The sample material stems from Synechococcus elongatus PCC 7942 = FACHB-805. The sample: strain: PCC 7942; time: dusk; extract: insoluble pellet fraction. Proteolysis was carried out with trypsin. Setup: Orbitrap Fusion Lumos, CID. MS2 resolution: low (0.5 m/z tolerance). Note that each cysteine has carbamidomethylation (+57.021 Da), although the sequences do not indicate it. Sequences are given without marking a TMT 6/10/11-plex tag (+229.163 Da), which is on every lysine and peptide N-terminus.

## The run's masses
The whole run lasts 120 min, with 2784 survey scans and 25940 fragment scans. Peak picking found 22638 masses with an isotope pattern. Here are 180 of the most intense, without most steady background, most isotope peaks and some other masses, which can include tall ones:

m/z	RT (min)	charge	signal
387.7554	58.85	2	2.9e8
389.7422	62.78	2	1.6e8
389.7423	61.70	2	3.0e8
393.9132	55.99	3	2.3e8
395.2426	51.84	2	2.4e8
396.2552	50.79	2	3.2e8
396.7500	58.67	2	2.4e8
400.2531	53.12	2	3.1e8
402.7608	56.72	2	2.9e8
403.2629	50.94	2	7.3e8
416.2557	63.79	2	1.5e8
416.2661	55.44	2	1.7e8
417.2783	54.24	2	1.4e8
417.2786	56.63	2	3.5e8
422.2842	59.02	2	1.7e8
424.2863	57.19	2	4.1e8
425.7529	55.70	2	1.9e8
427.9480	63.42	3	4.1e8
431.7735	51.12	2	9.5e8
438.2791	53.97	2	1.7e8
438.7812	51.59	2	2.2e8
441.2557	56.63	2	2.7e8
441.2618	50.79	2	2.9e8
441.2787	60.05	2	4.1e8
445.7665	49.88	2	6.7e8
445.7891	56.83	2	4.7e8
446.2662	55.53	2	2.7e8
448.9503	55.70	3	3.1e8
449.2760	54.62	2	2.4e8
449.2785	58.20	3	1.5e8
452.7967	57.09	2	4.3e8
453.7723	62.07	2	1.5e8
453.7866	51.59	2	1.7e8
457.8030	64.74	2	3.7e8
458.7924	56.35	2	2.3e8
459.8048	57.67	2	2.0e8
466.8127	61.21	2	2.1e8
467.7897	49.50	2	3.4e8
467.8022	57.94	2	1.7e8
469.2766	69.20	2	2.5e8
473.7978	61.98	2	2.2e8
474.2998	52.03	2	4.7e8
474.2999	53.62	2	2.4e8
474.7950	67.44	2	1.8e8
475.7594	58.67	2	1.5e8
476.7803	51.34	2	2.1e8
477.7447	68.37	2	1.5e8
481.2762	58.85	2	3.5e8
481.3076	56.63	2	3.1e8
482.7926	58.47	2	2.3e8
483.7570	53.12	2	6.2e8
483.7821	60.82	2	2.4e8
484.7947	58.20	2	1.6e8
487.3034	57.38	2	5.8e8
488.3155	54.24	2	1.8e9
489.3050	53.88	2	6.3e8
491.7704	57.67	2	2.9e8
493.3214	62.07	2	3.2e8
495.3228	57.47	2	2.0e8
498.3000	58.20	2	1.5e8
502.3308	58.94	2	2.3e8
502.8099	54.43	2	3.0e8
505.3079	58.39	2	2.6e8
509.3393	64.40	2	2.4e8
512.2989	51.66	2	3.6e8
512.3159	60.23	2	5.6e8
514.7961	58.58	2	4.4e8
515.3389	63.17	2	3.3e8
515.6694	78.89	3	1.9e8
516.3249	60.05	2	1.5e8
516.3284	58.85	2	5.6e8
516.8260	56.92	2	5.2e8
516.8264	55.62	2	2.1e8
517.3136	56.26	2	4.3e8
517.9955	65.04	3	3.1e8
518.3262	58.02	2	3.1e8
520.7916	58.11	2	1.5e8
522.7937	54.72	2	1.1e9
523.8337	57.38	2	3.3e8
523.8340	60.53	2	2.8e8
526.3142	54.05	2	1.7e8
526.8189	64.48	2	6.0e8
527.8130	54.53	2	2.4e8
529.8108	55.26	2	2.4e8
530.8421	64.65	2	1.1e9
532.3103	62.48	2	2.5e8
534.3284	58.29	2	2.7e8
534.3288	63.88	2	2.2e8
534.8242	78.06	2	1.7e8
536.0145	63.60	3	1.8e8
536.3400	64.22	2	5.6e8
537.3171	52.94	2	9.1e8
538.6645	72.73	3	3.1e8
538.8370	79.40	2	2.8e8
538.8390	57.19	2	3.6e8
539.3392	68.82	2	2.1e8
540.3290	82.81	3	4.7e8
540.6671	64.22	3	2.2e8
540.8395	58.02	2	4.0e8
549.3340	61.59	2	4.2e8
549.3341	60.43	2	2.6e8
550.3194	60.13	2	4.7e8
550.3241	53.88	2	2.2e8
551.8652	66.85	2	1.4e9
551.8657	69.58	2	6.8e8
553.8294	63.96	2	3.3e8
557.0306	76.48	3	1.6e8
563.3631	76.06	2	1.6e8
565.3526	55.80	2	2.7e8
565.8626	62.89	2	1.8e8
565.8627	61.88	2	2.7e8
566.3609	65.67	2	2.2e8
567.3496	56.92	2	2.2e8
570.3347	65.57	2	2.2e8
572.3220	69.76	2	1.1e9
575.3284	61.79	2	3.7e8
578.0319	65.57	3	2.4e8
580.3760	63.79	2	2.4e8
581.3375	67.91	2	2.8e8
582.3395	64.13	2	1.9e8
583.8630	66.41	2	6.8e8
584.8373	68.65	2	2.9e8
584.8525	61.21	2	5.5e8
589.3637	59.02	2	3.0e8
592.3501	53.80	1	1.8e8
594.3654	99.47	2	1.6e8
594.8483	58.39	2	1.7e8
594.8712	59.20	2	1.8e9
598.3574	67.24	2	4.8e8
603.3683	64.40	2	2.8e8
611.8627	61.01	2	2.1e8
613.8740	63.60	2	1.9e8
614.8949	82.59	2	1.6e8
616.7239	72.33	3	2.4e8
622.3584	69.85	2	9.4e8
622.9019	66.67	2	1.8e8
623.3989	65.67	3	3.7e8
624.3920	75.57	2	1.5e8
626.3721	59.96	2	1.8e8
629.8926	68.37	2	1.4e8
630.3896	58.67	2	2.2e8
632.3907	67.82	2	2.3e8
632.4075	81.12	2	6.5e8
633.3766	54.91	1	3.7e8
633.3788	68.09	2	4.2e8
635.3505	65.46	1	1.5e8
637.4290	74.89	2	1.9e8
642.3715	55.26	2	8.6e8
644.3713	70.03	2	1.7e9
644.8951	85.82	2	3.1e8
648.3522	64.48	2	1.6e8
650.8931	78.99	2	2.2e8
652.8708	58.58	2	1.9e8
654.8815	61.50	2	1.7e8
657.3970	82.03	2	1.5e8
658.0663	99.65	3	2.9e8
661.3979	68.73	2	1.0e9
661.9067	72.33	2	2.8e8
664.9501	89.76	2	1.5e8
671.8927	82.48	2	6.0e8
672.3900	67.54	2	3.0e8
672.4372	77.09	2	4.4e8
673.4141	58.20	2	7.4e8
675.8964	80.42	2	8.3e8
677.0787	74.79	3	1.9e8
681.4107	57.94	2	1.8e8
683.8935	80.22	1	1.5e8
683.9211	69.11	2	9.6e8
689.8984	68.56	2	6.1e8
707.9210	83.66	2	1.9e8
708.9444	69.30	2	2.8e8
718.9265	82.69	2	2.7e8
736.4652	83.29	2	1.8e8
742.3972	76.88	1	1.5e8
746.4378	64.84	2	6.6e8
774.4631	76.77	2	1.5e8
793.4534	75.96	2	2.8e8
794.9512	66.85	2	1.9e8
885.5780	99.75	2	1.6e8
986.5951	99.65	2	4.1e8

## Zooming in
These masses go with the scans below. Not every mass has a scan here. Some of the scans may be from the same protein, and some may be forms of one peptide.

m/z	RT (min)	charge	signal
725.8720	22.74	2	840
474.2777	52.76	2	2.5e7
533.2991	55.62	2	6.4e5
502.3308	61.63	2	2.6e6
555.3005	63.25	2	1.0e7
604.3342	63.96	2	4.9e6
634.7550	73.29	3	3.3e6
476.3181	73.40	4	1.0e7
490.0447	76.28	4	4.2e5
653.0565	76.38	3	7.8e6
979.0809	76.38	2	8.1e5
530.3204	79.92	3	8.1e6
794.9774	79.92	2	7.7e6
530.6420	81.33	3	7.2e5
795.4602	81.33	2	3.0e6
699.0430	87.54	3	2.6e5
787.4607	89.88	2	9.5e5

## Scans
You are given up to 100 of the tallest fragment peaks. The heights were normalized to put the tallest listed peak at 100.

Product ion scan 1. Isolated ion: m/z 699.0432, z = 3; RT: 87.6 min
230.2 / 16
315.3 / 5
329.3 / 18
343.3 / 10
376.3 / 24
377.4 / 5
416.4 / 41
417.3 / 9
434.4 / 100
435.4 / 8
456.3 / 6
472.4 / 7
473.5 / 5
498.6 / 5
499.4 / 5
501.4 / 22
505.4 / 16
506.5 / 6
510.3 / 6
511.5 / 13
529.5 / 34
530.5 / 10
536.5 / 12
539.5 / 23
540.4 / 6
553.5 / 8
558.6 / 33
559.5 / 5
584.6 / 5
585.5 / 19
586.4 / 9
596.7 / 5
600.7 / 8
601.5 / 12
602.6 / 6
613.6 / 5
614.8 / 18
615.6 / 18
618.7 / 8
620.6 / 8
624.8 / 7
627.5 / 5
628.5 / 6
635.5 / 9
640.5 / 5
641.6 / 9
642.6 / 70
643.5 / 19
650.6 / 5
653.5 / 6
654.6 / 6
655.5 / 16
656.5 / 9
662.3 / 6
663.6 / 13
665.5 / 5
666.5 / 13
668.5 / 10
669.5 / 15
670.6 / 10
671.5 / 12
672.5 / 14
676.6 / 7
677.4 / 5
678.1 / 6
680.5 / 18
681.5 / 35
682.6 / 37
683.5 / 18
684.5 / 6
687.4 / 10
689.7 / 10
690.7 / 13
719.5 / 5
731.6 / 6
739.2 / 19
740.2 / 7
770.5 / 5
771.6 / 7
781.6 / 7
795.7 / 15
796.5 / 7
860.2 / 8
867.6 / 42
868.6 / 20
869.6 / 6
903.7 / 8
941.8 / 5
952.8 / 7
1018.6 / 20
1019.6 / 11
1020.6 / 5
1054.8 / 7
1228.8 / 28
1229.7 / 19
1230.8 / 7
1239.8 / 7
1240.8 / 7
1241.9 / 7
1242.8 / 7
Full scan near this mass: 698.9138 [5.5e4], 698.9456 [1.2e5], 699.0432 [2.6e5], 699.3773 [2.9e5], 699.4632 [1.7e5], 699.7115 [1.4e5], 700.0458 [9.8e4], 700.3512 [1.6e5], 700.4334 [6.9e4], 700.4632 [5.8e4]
Plausible peptides:
1. MVCVLADPIPSFCK (99%)
Interpreted peaks: 434.4 is y5++, 867.6 is y5+, 558.6 is b8++, 1228.8 is b9+, 376.3 is y1+, 539.5 is y7++, 1018.6 is b7+, 868.6 is y5+ 13C, 1229.7 is b9+ 13C, 663.6 is b10++, 536.5 is y2+, 1019.6 is b7+ 13C, 903.7 is b6+, 719.5 is b4+, 665.5 is y3-H2O+, 377.4 is y1+ 13C, 770.5 is y4+

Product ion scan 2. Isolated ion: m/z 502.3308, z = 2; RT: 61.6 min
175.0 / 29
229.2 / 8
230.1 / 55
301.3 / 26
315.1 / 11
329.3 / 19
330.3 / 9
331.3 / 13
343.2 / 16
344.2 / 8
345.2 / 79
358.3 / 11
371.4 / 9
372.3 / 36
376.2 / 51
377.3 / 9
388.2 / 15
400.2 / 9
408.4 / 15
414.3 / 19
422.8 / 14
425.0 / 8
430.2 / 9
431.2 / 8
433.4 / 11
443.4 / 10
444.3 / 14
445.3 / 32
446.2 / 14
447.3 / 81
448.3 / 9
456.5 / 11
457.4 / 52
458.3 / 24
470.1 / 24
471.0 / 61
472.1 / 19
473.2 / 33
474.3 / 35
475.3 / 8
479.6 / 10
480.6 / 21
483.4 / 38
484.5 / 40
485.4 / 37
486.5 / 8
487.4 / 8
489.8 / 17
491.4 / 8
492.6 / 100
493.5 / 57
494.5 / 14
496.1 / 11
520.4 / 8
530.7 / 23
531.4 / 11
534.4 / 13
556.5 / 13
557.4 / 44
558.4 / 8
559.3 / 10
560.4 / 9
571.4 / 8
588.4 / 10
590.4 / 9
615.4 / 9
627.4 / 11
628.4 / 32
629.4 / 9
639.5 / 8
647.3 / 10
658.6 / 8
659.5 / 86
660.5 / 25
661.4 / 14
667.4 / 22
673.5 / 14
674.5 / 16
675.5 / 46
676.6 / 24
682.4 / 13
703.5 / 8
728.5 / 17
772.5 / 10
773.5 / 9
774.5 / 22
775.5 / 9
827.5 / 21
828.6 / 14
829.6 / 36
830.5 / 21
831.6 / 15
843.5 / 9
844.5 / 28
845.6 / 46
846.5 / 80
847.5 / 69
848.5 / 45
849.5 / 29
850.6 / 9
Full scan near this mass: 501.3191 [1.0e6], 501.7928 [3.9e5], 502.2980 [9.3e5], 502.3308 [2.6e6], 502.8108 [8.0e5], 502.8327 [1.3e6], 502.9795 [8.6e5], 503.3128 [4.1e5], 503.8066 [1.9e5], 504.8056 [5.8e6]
Plausible peptides: none found

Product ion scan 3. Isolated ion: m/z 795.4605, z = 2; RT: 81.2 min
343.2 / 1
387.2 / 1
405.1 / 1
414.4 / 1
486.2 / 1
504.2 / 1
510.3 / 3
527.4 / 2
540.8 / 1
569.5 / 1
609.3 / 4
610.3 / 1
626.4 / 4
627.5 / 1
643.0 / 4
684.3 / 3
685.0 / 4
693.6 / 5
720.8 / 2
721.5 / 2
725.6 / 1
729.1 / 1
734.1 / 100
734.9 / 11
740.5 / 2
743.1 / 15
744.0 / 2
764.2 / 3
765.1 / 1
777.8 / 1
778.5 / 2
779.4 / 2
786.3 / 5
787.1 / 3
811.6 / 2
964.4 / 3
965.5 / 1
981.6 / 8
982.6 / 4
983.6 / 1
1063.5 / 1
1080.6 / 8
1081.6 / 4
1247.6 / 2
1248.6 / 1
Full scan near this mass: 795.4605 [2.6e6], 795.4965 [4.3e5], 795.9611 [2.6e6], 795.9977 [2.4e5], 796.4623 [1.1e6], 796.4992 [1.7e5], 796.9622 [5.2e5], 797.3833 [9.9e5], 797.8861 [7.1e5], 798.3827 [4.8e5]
Plausible peptides:
1. IALVNAGIVGM(ox)TVS (99%)
Interpreted peaks: 981.6 is b8+, 1080.6 is b9+, 786.3 is prec-H2O++, 1081.6 is b9+ 13C, 609.3 is y6+, 982.6 is b8+ 13C, 626.4 is b4+, 964.4 is y10+, 510.3 is y5+, 1247.6 is y13+, 965.5 is y10+ 13C, 610.3 is y6+ 13C, 1248.6 is y13+ 13C, 627.5 is b4+ 13C

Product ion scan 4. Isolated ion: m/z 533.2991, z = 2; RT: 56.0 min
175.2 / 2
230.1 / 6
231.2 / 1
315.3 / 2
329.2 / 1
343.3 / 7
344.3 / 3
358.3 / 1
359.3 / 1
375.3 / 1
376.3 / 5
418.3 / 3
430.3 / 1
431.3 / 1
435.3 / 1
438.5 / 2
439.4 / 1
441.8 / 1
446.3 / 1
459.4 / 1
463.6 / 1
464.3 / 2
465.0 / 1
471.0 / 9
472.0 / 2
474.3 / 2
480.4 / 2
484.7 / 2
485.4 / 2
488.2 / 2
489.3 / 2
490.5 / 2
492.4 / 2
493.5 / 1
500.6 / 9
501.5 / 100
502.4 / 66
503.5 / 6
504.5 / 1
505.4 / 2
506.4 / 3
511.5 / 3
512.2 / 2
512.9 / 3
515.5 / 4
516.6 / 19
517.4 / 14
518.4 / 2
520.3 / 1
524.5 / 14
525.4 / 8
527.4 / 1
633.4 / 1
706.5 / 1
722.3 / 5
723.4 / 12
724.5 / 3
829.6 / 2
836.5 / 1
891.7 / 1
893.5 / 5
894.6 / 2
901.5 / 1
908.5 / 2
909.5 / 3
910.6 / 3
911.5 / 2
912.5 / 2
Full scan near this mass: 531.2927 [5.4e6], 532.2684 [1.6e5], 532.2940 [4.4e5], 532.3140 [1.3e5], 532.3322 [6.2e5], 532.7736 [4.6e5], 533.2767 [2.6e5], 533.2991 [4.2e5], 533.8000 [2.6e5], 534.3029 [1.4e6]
Plausible peptides:
1. IQAFSDR (30%)
Interpreted peaks: 723.4 is y6+, 343.3 is b1+, 724.5 is y6+ 13C, 315.3 is a1+, 175.2 is y1+

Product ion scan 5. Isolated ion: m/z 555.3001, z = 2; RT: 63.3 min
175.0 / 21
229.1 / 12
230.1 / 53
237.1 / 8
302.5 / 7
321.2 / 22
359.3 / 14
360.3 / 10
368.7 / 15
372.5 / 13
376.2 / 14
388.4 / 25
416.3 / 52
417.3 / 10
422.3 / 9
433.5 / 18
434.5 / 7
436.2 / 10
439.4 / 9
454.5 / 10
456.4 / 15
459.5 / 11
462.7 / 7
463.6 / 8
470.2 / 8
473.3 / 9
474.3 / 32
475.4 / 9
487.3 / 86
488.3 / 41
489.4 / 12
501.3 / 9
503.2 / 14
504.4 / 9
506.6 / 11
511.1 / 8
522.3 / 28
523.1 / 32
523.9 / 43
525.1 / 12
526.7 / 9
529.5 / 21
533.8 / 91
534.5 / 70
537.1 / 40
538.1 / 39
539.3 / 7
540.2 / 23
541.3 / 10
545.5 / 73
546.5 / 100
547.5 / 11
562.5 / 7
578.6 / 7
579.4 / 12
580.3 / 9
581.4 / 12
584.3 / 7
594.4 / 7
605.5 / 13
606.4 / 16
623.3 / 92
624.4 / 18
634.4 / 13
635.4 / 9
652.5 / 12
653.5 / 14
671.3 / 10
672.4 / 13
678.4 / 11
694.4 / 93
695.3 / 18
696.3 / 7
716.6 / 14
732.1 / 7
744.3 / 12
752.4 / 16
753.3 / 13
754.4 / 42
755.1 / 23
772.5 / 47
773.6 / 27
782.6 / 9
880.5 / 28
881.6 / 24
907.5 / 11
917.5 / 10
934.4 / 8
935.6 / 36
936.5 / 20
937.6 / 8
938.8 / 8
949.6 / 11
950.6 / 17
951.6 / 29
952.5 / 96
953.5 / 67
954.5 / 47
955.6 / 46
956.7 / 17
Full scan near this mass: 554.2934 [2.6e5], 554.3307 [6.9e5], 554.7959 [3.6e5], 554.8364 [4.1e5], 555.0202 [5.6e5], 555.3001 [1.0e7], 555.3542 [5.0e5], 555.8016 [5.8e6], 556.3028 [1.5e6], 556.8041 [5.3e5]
Plausible peptides:
1. WAPSTYR (95%)
Interpreted peaks: 546.5 is prec-H2O++, 694.4 is y6+, 623.3 is y5+, 487.3 is b2+, 416.3 is b1+, 772.5 is b5+, 935.6 is b6+, 773.6 is b5+ 13C, 388.4 is a1+, 321.2 is y2-NH3+, 936.5 is b6+ 13C, 624.4 is y5+ 13C, 695.3 is y6+ 13C, 417.3 is b1+ 13C, 671.3 is b4+, 917.5 is b6-H2O+, 584.3 is b3+

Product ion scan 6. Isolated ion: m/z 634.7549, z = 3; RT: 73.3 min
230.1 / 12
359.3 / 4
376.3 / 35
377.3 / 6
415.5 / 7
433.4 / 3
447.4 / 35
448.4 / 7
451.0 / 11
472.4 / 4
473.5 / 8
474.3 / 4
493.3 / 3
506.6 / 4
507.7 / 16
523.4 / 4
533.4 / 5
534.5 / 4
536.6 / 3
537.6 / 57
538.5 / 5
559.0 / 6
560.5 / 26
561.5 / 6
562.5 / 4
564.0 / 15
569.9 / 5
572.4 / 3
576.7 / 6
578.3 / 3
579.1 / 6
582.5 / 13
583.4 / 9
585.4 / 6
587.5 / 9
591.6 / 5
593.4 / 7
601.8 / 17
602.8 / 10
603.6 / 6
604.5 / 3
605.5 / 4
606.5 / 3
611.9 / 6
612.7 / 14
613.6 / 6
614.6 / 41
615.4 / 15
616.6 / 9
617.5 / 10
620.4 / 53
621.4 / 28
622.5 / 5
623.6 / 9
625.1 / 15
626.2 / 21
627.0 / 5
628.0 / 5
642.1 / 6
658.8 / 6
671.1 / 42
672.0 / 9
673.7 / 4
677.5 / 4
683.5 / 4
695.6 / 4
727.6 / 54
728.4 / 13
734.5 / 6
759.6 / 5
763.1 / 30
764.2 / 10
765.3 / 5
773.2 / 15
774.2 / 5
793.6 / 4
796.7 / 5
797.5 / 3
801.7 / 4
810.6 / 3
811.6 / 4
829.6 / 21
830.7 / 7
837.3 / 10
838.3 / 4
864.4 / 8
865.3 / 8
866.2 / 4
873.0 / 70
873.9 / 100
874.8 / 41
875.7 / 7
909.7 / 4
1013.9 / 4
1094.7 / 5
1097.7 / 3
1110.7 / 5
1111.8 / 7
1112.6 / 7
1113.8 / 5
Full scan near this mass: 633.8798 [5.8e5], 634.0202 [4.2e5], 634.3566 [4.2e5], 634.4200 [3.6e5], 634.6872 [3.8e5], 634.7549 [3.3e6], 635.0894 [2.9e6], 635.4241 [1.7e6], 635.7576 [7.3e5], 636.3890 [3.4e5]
Plausible peptides:
1. KIEAIIRPFK (99%)
Interpreted peaks: 537.6 is y7++, 620.4 is y3+, 376.3 is y1+, 621.4 is y3+ 13C, 829.6 is b3+, 601.8 is y8++, 507.7 is b5++, 564.0 is b6++, 451.0 is b4++, 587.5 is b1+, 830.7 is b3+ 13C, 377.3 is y1+ 13C, 523.4 is y2+

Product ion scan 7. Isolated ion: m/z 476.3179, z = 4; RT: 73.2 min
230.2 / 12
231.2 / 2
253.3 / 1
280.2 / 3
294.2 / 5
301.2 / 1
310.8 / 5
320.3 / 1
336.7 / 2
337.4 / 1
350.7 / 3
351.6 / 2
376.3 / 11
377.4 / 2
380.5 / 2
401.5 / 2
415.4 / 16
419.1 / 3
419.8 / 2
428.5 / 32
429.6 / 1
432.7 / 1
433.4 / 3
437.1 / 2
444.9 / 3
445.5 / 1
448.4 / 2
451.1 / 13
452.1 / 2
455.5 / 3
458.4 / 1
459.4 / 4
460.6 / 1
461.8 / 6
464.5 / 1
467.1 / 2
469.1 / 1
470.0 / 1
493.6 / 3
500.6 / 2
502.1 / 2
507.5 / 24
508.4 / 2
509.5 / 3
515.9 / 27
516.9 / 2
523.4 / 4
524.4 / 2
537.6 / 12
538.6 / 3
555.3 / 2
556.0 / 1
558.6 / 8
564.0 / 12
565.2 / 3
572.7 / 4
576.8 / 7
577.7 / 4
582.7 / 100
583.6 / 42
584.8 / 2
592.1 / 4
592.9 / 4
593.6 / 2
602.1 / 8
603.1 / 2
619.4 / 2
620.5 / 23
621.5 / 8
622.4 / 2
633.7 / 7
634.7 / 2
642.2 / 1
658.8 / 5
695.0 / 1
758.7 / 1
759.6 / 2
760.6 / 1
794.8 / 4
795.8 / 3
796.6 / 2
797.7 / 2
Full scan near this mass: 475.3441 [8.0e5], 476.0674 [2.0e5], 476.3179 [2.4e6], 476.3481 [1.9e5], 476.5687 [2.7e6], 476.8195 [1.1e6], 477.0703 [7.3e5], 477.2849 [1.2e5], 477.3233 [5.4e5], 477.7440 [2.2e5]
Same neutral mass as scan 6, in a different charge state and at about the same time. The peaks in common include scan 6's b4++, b5++, b6++, y1+, y2+, y3+ and y7++.
Plausible peptides:
1. KIEAIIRPFK (99%)
Interpreted peaks: 428.5 is b7+++, 507.5 is b5++, 620.5 is y3+, 415.4 is b3++, 451.1 is b4++, 537.6 is y7++, 564.0 is b6++, 376.3 is y1+, 621.5 is y3+ 13C, 523.4 is y2+, 377.4 is y1+ 13C, 502.1 is y6++, 524.4 is y2+ 13C

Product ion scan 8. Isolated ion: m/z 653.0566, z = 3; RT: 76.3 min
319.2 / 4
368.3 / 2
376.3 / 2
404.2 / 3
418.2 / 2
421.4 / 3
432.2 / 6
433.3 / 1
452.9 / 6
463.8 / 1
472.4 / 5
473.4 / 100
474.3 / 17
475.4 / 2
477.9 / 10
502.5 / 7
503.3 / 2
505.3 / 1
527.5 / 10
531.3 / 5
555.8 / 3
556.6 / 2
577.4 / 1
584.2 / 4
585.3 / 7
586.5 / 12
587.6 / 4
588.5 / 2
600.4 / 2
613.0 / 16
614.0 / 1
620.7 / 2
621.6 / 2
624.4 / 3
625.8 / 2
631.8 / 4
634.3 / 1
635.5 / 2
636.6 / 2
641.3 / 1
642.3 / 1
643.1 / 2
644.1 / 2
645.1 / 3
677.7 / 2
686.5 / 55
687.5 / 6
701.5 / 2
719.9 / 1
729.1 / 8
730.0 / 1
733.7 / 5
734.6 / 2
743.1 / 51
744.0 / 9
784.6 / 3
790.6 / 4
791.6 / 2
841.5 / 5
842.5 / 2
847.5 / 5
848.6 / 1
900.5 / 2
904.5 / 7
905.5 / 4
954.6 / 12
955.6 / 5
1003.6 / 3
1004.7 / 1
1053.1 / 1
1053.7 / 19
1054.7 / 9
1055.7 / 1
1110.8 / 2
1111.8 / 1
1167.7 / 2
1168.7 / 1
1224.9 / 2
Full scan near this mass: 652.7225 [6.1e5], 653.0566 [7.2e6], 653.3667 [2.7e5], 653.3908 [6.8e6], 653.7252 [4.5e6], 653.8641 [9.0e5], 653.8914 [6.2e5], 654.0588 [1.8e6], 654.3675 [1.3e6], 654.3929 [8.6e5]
Plausible peptides:
1. ELIAQGIVGGGM(ox)IPK (99%)
Interpreted peaks: 473.4 is y2+, 686.5 is b12++, 743.1 is b13++, 1053.7 is b8+, 474.3 is y2+ 13C, 613.0 is b11++, 586.5 is y3+, 954.6 is b7+, 477.9 is b7++, 527.5 is b8++, 1054.7 is b8+ 13C, 502.5 is y8++, 904.5 is y7+, 585.3 is b3+, 452.9 is y7++, 841.5 is b6+, 472.4 is b2+, 955.6 is b7+ 13C, 847.5 is y6+, 905.5 is y7+ 13C, 790.6 is y5+, 784.6 is b5+, 555.8 is b9++, 1003.6 is y8+, 842.5 is b6+ 13C, 376.3 is y1+, 791.6 is y5+ 13C, 1167.7 is b10+, 1004.7 is y8+ 13C, 1168.7 is b10+ 13C, 848.6 is y6+ 13C

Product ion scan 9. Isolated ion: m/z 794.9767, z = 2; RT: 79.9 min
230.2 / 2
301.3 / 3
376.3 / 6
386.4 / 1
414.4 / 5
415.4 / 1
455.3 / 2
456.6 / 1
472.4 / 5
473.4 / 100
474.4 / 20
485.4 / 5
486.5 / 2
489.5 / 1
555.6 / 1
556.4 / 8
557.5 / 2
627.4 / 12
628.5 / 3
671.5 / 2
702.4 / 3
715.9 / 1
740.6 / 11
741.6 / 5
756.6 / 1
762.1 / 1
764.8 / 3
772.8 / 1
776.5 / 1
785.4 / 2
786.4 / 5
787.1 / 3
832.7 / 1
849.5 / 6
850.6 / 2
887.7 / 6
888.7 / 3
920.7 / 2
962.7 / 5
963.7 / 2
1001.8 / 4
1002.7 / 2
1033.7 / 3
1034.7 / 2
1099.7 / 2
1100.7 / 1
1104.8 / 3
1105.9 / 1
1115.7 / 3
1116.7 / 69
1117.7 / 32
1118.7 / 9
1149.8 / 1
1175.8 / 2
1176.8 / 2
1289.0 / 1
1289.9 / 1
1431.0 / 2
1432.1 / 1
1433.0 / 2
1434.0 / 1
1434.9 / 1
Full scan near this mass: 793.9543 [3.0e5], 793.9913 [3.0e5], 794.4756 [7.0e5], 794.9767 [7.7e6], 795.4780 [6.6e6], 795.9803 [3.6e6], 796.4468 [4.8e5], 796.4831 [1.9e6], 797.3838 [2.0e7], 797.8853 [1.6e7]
Plausible peptides:
1. AIAAALFNDPK (99%)
Interpreted peaks: 473.4 is y2+, 1116.7 is b9+, 1117.7 is b9+ 13C, 474.4 is y2+ 13C, 627.4 is b5+, 740.6 is b6+, 556.4 is b4+, 887.7 is b7+, 376.3 is y1+, 849.5 is y5+, 414.4 is b2+, 962.7 is y6+, 741.6 is b6+ 13C, 485.4 is b3+, 1001.8 is b8+, 702.4 is y4+, 1033.7 is y7+, 1104.8 is y8+, 628.5 is b5+ 13C, 301.3 is b1+, 888.7 is b7+ 13C, 850.6 is y5+ 13C, 557.5 is b4+ 13C, 1175.8 is y9+, 963.7 is y6+ 13C, 1176.8 is y9+ 13C, 1034.7 is y7+ 13C, 1002.7 is b8+ 13C, 415.4 is b2+ 13C, 1105.9 is y8+ 13C

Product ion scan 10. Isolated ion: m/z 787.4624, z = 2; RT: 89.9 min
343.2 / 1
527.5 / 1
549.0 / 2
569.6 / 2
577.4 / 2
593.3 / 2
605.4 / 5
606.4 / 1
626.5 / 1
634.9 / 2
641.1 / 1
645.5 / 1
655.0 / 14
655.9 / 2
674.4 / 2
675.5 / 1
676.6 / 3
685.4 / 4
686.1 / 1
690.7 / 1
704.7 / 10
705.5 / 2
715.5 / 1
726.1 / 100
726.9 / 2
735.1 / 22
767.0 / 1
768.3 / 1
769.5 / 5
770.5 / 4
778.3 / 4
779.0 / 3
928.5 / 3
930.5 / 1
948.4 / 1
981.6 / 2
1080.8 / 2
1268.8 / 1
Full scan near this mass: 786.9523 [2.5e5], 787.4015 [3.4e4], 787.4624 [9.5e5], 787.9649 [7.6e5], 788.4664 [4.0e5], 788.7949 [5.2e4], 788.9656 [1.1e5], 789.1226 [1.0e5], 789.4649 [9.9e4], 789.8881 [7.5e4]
Compared with scan 3, the neutral mass is about 16.00 Da lighter. Recurring here: scan 3's b8+ and b9+. Shifted by that mass: scan 3's y6+ to 593.3.
Plausible peptides:
1. IALVNAGIVGMTVS (90%)
Interpreted peaks: 1080.8 is b9+, 981.6 is b8+, 593.3 is y6+, 1268.8 is b11+

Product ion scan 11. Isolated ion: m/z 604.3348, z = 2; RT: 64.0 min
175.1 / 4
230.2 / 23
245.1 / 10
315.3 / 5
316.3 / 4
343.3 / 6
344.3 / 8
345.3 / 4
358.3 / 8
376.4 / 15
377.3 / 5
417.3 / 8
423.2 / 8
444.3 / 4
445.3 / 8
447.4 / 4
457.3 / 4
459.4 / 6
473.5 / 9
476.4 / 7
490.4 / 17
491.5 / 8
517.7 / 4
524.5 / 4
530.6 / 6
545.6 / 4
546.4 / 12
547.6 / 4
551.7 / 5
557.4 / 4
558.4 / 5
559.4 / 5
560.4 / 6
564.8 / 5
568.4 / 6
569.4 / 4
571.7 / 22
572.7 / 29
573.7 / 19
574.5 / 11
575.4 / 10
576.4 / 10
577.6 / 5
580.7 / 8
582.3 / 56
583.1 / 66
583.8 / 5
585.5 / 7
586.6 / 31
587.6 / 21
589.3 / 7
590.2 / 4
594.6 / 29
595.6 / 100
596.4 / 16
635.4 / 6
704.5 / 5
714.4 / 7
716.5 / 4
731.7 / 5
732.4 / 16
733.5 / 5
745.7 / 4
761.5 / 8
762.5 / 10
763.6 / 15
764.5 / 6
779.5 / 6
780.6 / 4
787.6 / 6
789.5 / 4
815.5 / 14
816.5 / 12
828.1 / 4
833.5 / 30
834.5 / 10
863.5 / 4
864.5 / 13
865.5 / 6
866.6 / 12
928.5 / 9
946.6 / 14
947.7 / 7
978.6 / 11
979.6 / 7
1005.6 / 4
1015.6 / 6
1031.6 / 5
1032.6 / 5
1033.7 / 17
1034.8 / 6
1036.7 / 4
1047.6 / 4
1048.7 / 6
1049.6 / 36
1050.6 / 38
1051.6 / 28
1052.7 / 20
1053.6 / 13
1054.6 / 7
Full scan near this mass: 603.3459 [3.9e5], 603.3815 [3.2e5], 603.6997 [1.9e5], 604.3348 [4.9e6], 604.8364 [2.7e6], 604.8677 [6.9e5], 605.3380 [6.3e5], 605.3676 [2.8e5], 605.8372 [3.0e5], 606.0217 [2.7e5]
Plausible peptides:
1. NTTWTLSR (99%)
Interpreted peaks: 595.6 is prec-H2O++, 833.5 is b5+, 1033.7 is b7+, 732.4 is b4+, 763.6 is y6+, 946.6 is b6+, 815.5 is b5-H2O+, 864.5 is y7+, 546.4 is b3+, 245.1 is y2-NH3+, 834.5 is b5+ 13C, 928.5 is b6-H2O+, 445.3 is b2+, 417.3 is a2+, 358.3 is y3-NH3+, 344.3 is b1+, 947.7 is b6+ 13C, 714.4 is b4-H2O+, 476.4 is y4+, 764.5 is y6+ 13C, 1034.8 is b7+ 13C, 1015.6 is b7-H2O+, 865.5 is y7+ 13C, 704.5 is a4+, 733.5 is b4+ 13C, 175.1 is y1+, 547.6 is b3+ 13C, 1005.6 is a7+

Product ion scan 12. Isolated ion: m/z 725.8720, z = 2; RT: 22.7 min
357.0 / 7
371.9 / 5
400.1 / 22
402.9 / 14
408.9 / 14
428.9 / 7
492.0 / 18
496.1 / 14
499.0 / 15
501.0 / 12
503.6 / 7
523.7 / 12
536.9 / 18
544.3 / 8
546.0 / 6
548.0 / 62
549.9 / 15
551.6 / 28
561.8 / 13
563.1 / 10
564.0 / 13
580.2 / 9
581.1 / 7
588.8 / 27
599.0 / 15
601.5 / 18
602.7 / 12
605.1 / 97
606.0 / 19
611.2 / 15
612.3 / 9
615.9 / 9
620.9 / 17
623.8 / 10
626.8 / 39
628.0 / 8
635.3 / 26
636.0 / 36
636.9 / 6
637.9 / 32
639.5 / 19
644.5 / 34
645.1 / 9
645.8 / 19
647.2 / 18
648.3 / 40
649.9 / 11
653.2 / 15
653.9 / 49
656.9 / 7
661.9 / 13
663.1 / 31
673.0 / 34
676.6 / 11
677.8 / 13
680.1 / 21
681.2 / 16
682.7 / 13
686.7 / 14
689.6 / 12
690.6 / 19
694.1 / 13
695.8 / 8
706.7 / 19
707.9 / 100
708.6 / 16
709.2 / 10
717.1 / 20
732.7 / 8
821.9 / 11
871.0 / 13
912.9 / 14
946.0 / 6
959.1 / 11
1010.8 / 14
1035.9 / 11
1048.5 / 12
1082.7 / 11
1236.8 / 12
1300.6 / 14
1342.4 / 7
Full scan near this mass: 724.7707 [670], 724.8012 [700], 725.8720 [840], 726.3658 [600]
Plausible peptides: unidentified

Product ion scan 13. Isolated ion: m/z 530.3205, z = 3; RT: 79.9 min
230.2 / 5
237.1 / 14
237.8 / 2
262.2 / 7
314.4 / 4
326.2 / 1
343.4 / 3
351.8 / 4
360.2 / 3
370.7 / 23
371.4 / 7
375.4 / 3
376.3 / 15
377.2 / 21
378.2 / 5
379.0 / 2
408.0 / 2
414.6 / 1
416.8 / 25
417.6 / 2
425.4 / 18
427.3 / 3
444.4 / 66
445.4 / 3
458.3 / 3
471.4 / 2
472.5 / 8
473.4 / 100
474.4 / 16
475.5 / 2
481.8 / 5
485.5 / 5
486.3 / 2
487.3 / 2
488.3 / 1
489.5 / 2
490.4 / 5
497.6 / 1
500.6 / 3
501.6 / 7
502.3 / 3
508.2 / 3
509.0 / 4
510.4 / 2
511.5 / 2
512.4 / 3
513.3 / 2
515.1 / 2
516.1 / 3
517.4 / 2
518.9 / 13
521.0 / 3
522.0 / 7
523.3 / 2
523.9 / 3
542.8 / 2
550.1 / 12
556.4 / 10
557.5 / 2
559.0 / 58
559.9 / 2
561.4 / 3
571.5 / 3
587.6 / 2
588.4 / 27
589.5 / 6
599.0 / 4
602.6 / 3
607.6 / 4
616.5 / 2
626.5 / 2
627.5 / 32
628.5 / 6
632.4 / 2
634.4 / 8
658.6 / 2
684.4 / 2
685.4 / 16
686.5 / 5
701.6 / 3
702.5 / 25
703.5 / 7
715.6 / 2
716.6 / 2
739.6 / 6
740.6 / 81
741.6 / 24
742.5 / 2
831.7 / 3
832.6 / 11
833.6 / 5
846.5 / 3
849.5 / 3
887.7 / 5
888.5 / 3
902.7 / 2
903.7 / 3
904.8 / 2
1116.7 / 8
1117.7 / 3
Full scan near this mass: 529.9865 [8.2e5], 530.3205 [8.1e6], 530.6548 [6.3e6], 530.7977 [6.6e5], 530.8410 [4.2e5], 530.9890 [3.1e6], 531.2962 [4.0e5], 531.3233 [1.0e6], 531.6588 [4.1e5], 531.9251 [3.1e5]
The same neutral mass as scan 9, at another charge and at about the same time. Recurring here: that scan's b5+, b6+, b7+, b9+, y1+, y2+, y4+ and y5+.
Plausible peptides:
1. AIAAALFNDPK (99%)
Interpreted peaks: 473.4 is y2+, 740.6 is b6+, 444.4 is b7++, 559.0 is b9++, 627.5 is b5+, 588.4 is y3+, 702.5 is y4+, 741.6 is b6+ 13C, 370.7 is b6++, 425.4 is y5++, 685.4 is y4-NH3+, 474.4 is y2+ 13C, 376.3 is y1+, 237.1 is y2++, 550.1 is b9-H2O++, 832.6 is y5-NH3+, 556.4 is b4+, 1116.7 is b9+, 703.5 is y4+ 13C, 589.5 is y3+ 13C, 628.5 is b5+ 13C, 686.5 is y4-NH3+ 13C, 485.5 is b3+, 481.8 is y6++, 887.7 is b7+, 833.6 is y5-NH3+ 13C, 849.5 is y5+, 1117.7 is b9+ 13C, 557.5 is b4+ 13C, 486.3 is b3+ 13C

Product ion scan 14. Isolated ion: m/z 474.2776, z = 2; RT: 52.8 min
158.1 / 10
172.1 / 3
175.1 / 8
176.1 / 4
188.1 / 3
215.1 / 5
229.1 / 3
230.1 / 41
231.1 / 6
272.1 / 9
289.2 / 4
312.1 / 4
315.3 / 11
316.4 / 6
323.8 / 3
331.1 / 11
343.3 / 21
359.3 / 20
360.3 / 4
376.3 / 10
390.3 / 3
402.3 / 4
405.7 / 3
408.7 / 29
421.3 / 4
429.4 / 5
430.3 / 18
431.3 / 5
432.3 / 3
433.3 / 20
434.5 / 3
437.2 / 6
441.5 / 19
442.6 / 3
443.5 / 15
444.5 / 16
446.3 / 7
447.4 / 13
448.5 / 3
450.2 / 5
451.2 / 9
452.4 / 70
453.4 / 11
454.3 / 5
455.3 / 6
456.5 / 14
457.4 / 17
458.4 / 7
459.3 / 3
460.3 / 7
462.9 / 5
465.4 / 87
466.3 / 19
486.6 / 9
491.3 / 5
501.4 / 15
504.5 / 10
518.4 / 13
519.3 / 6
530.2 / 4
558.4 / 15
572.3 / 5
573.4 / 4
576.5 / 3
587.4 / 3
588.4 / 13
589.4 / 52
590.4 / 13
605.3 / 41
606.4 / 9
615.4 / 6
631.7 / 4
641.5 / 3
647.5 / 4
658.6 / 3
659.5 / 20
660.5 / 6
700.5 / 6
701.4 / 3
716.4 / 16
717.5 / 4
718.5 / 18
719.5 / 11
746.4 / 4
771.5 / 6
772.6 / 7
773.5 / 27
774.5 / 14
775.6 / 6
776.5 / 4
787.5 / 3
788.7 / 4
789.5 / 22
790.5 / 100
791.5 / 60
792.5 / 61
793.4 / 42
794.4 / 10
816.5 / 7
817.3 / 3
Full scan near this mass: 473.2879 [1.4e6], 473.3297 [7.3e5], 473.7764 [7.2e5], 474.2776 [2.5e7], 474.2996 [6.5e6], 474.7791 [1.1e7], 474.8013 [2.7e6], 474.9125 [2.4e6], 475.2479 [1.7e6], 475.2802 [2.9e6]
Plausible peptides:
1. INTTGGR (99%)
Interpreted peaks: 465.4 is prec-H2O++, 605.3 is y6+, 773.5 is b6+, 343.3 is b1+, 659.5 is b4+, 457.4 is b2+, 716.4 is b5+, 558.4 is b3+, 774.5 is b6+ 13C, 315.3 is a1+, 158.1 is y1-NH3+, 606.4 is y6+ 13C, 272.1 is y3-NH3+, 175.1 is y1+, 458.4 is b2+ 13C, 660.5 is b4+ 13C, 215.1 is y2-NH3+, 429.4 is a2+, 491.3 is y5+, 717.5 is b5+ 13C, 289.2 is y3+, 390.3 is y4+, 641.5 is b4-H2O+

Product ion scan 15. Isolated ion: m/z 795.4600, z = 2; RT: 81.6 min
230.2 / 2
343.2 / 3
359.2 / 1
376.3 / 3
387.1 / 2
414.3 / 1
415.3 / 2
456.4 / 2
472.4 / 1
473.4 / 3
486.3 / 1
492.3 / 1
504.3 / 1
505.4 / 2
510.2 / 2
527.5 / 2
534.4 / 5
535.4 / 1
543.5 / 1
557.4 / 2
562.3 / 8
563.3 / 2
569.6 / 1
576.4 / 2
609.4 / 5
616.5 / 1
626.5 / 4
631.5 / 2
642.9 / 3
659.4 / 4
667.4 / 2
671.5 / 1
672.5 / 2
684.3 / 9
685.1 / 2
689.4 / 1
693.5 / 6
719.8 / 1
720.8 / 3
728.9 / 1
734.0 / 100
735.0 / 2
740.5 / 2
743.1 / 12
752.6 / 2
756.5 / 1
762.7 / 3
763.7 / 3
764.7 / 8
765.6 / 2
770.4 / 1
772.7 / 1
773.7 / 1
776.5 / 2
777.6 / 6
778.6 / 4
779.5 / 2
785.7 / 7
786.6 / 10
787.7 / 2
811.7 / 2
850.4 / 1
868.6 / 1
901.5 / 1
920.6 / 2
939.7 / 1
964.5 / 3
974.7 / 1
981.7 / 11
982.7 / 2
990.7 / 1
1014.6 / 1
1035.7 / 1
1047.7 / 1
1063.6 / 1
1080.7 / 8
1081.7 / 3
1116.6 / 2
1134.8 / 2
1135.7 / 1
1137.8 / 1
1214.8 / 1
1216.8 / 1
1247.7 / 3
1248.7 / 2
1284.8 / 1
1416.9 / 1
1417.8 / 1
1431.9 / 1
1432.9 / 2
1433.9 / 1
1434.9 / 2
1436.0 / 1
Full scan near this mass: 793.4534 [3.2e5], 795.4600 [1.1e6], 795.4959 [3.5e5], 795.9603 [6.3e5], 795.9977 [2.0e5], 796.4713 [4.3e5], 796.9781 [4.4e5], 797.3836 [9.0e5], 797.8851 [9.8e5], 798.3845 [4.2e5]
The same precursor as scan 3 and at about the same time. Shared peaks include that scan's b4+, b8+, b9+, y5+ and y13+.
Plausible peptides:
1. IALVNAGIVGM(ox)TVS (90%)
Interpreted peaks: 981.7 is b8+, 786.6 is prec-H2O++, 1080.7 is b9+, 626.5 is b4+, 1247.7 is y13+, 343.2 is b1+, 1081.7 is b9+ 13C, 982.7 is b8+ 13C, 510.2 is y5+, 1248.7 is y13+ 13C

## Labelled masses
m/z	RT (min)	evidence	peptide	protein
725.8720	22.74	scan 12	not assigned	-
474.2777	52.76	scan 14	INTTGGR	argB
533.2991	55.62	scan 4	IQAFSDR (only a guess)	histidine kinase (Q31NI2), if the peptide is right
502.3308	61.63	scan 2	not assigned	-
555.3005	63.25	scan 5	WAPSTYR	FAD-binding PCMH-type domain-containing protein (Q31QS0)
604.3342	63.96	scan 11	NTTWTLSR	Extracellular solute-binding protein, family 3 (Q31RP1)
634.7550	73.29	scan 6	KIEAIIRPFK	glnB
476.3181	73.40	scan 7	KIEAIIRPFK	glnB
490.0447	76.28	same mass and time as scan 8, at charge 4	ELIAQGIVGGGM(ox)IPK	argB
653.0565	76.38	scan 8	ELIAQGIVGGGM(ox)IPK	argB
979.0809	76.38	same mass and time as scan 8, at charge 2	ELIAQGIVGGGM(ox)IPK	argB
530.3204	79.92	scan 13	AIAAALFNDPK	Extracellular solute-binding protein, family 3 (Q31RP1)
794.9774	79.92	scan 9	AIAAALFNDPK	Extracellular solute-binding protein, family 3 (Q31RP1)
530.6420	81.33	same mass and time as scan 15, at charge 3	IALVNAGIVGM(ox)TVS	glnB
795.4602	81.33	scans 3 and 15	IALVNAGIVGM(ox)TVS	glnB
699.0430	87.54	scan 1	MVCVLADPIPSFCK	FAD-binding PCMH-type domain-containing protein (Q31QS0)
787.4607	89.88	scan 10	IALVNAGIVGMTVS	glnB

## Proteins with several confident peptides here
- Scans 1 and 5: 2 peptides of FAD-binding PCMH-type domain-containing protein (Synpcc7942_0567, Q31QS0). These scans cover residues 134-140 and 247-260 of its 449 residues.
- Scans 3, 6, 7, 10 and 15: 2 peptides of Nitrogen regulatory protein P-II (glnB, P0A3F4). These scans cover residues 3-12 and 18-31 of its 112 residues.
- Scans 8 and 14: 2 peptides of Acetylglutamate kinase (argB, Q6V1L5). These scans cover residues 118-124 and 234-248 of its 301 residues.
- Scans 9, 11 and 13: 2 peptides of Extracellular solute-binding protein, family 3 (Synpcc7942_0246, Q31RP1). These scans cover residues 84-94 and 121-128 of its 359 residues.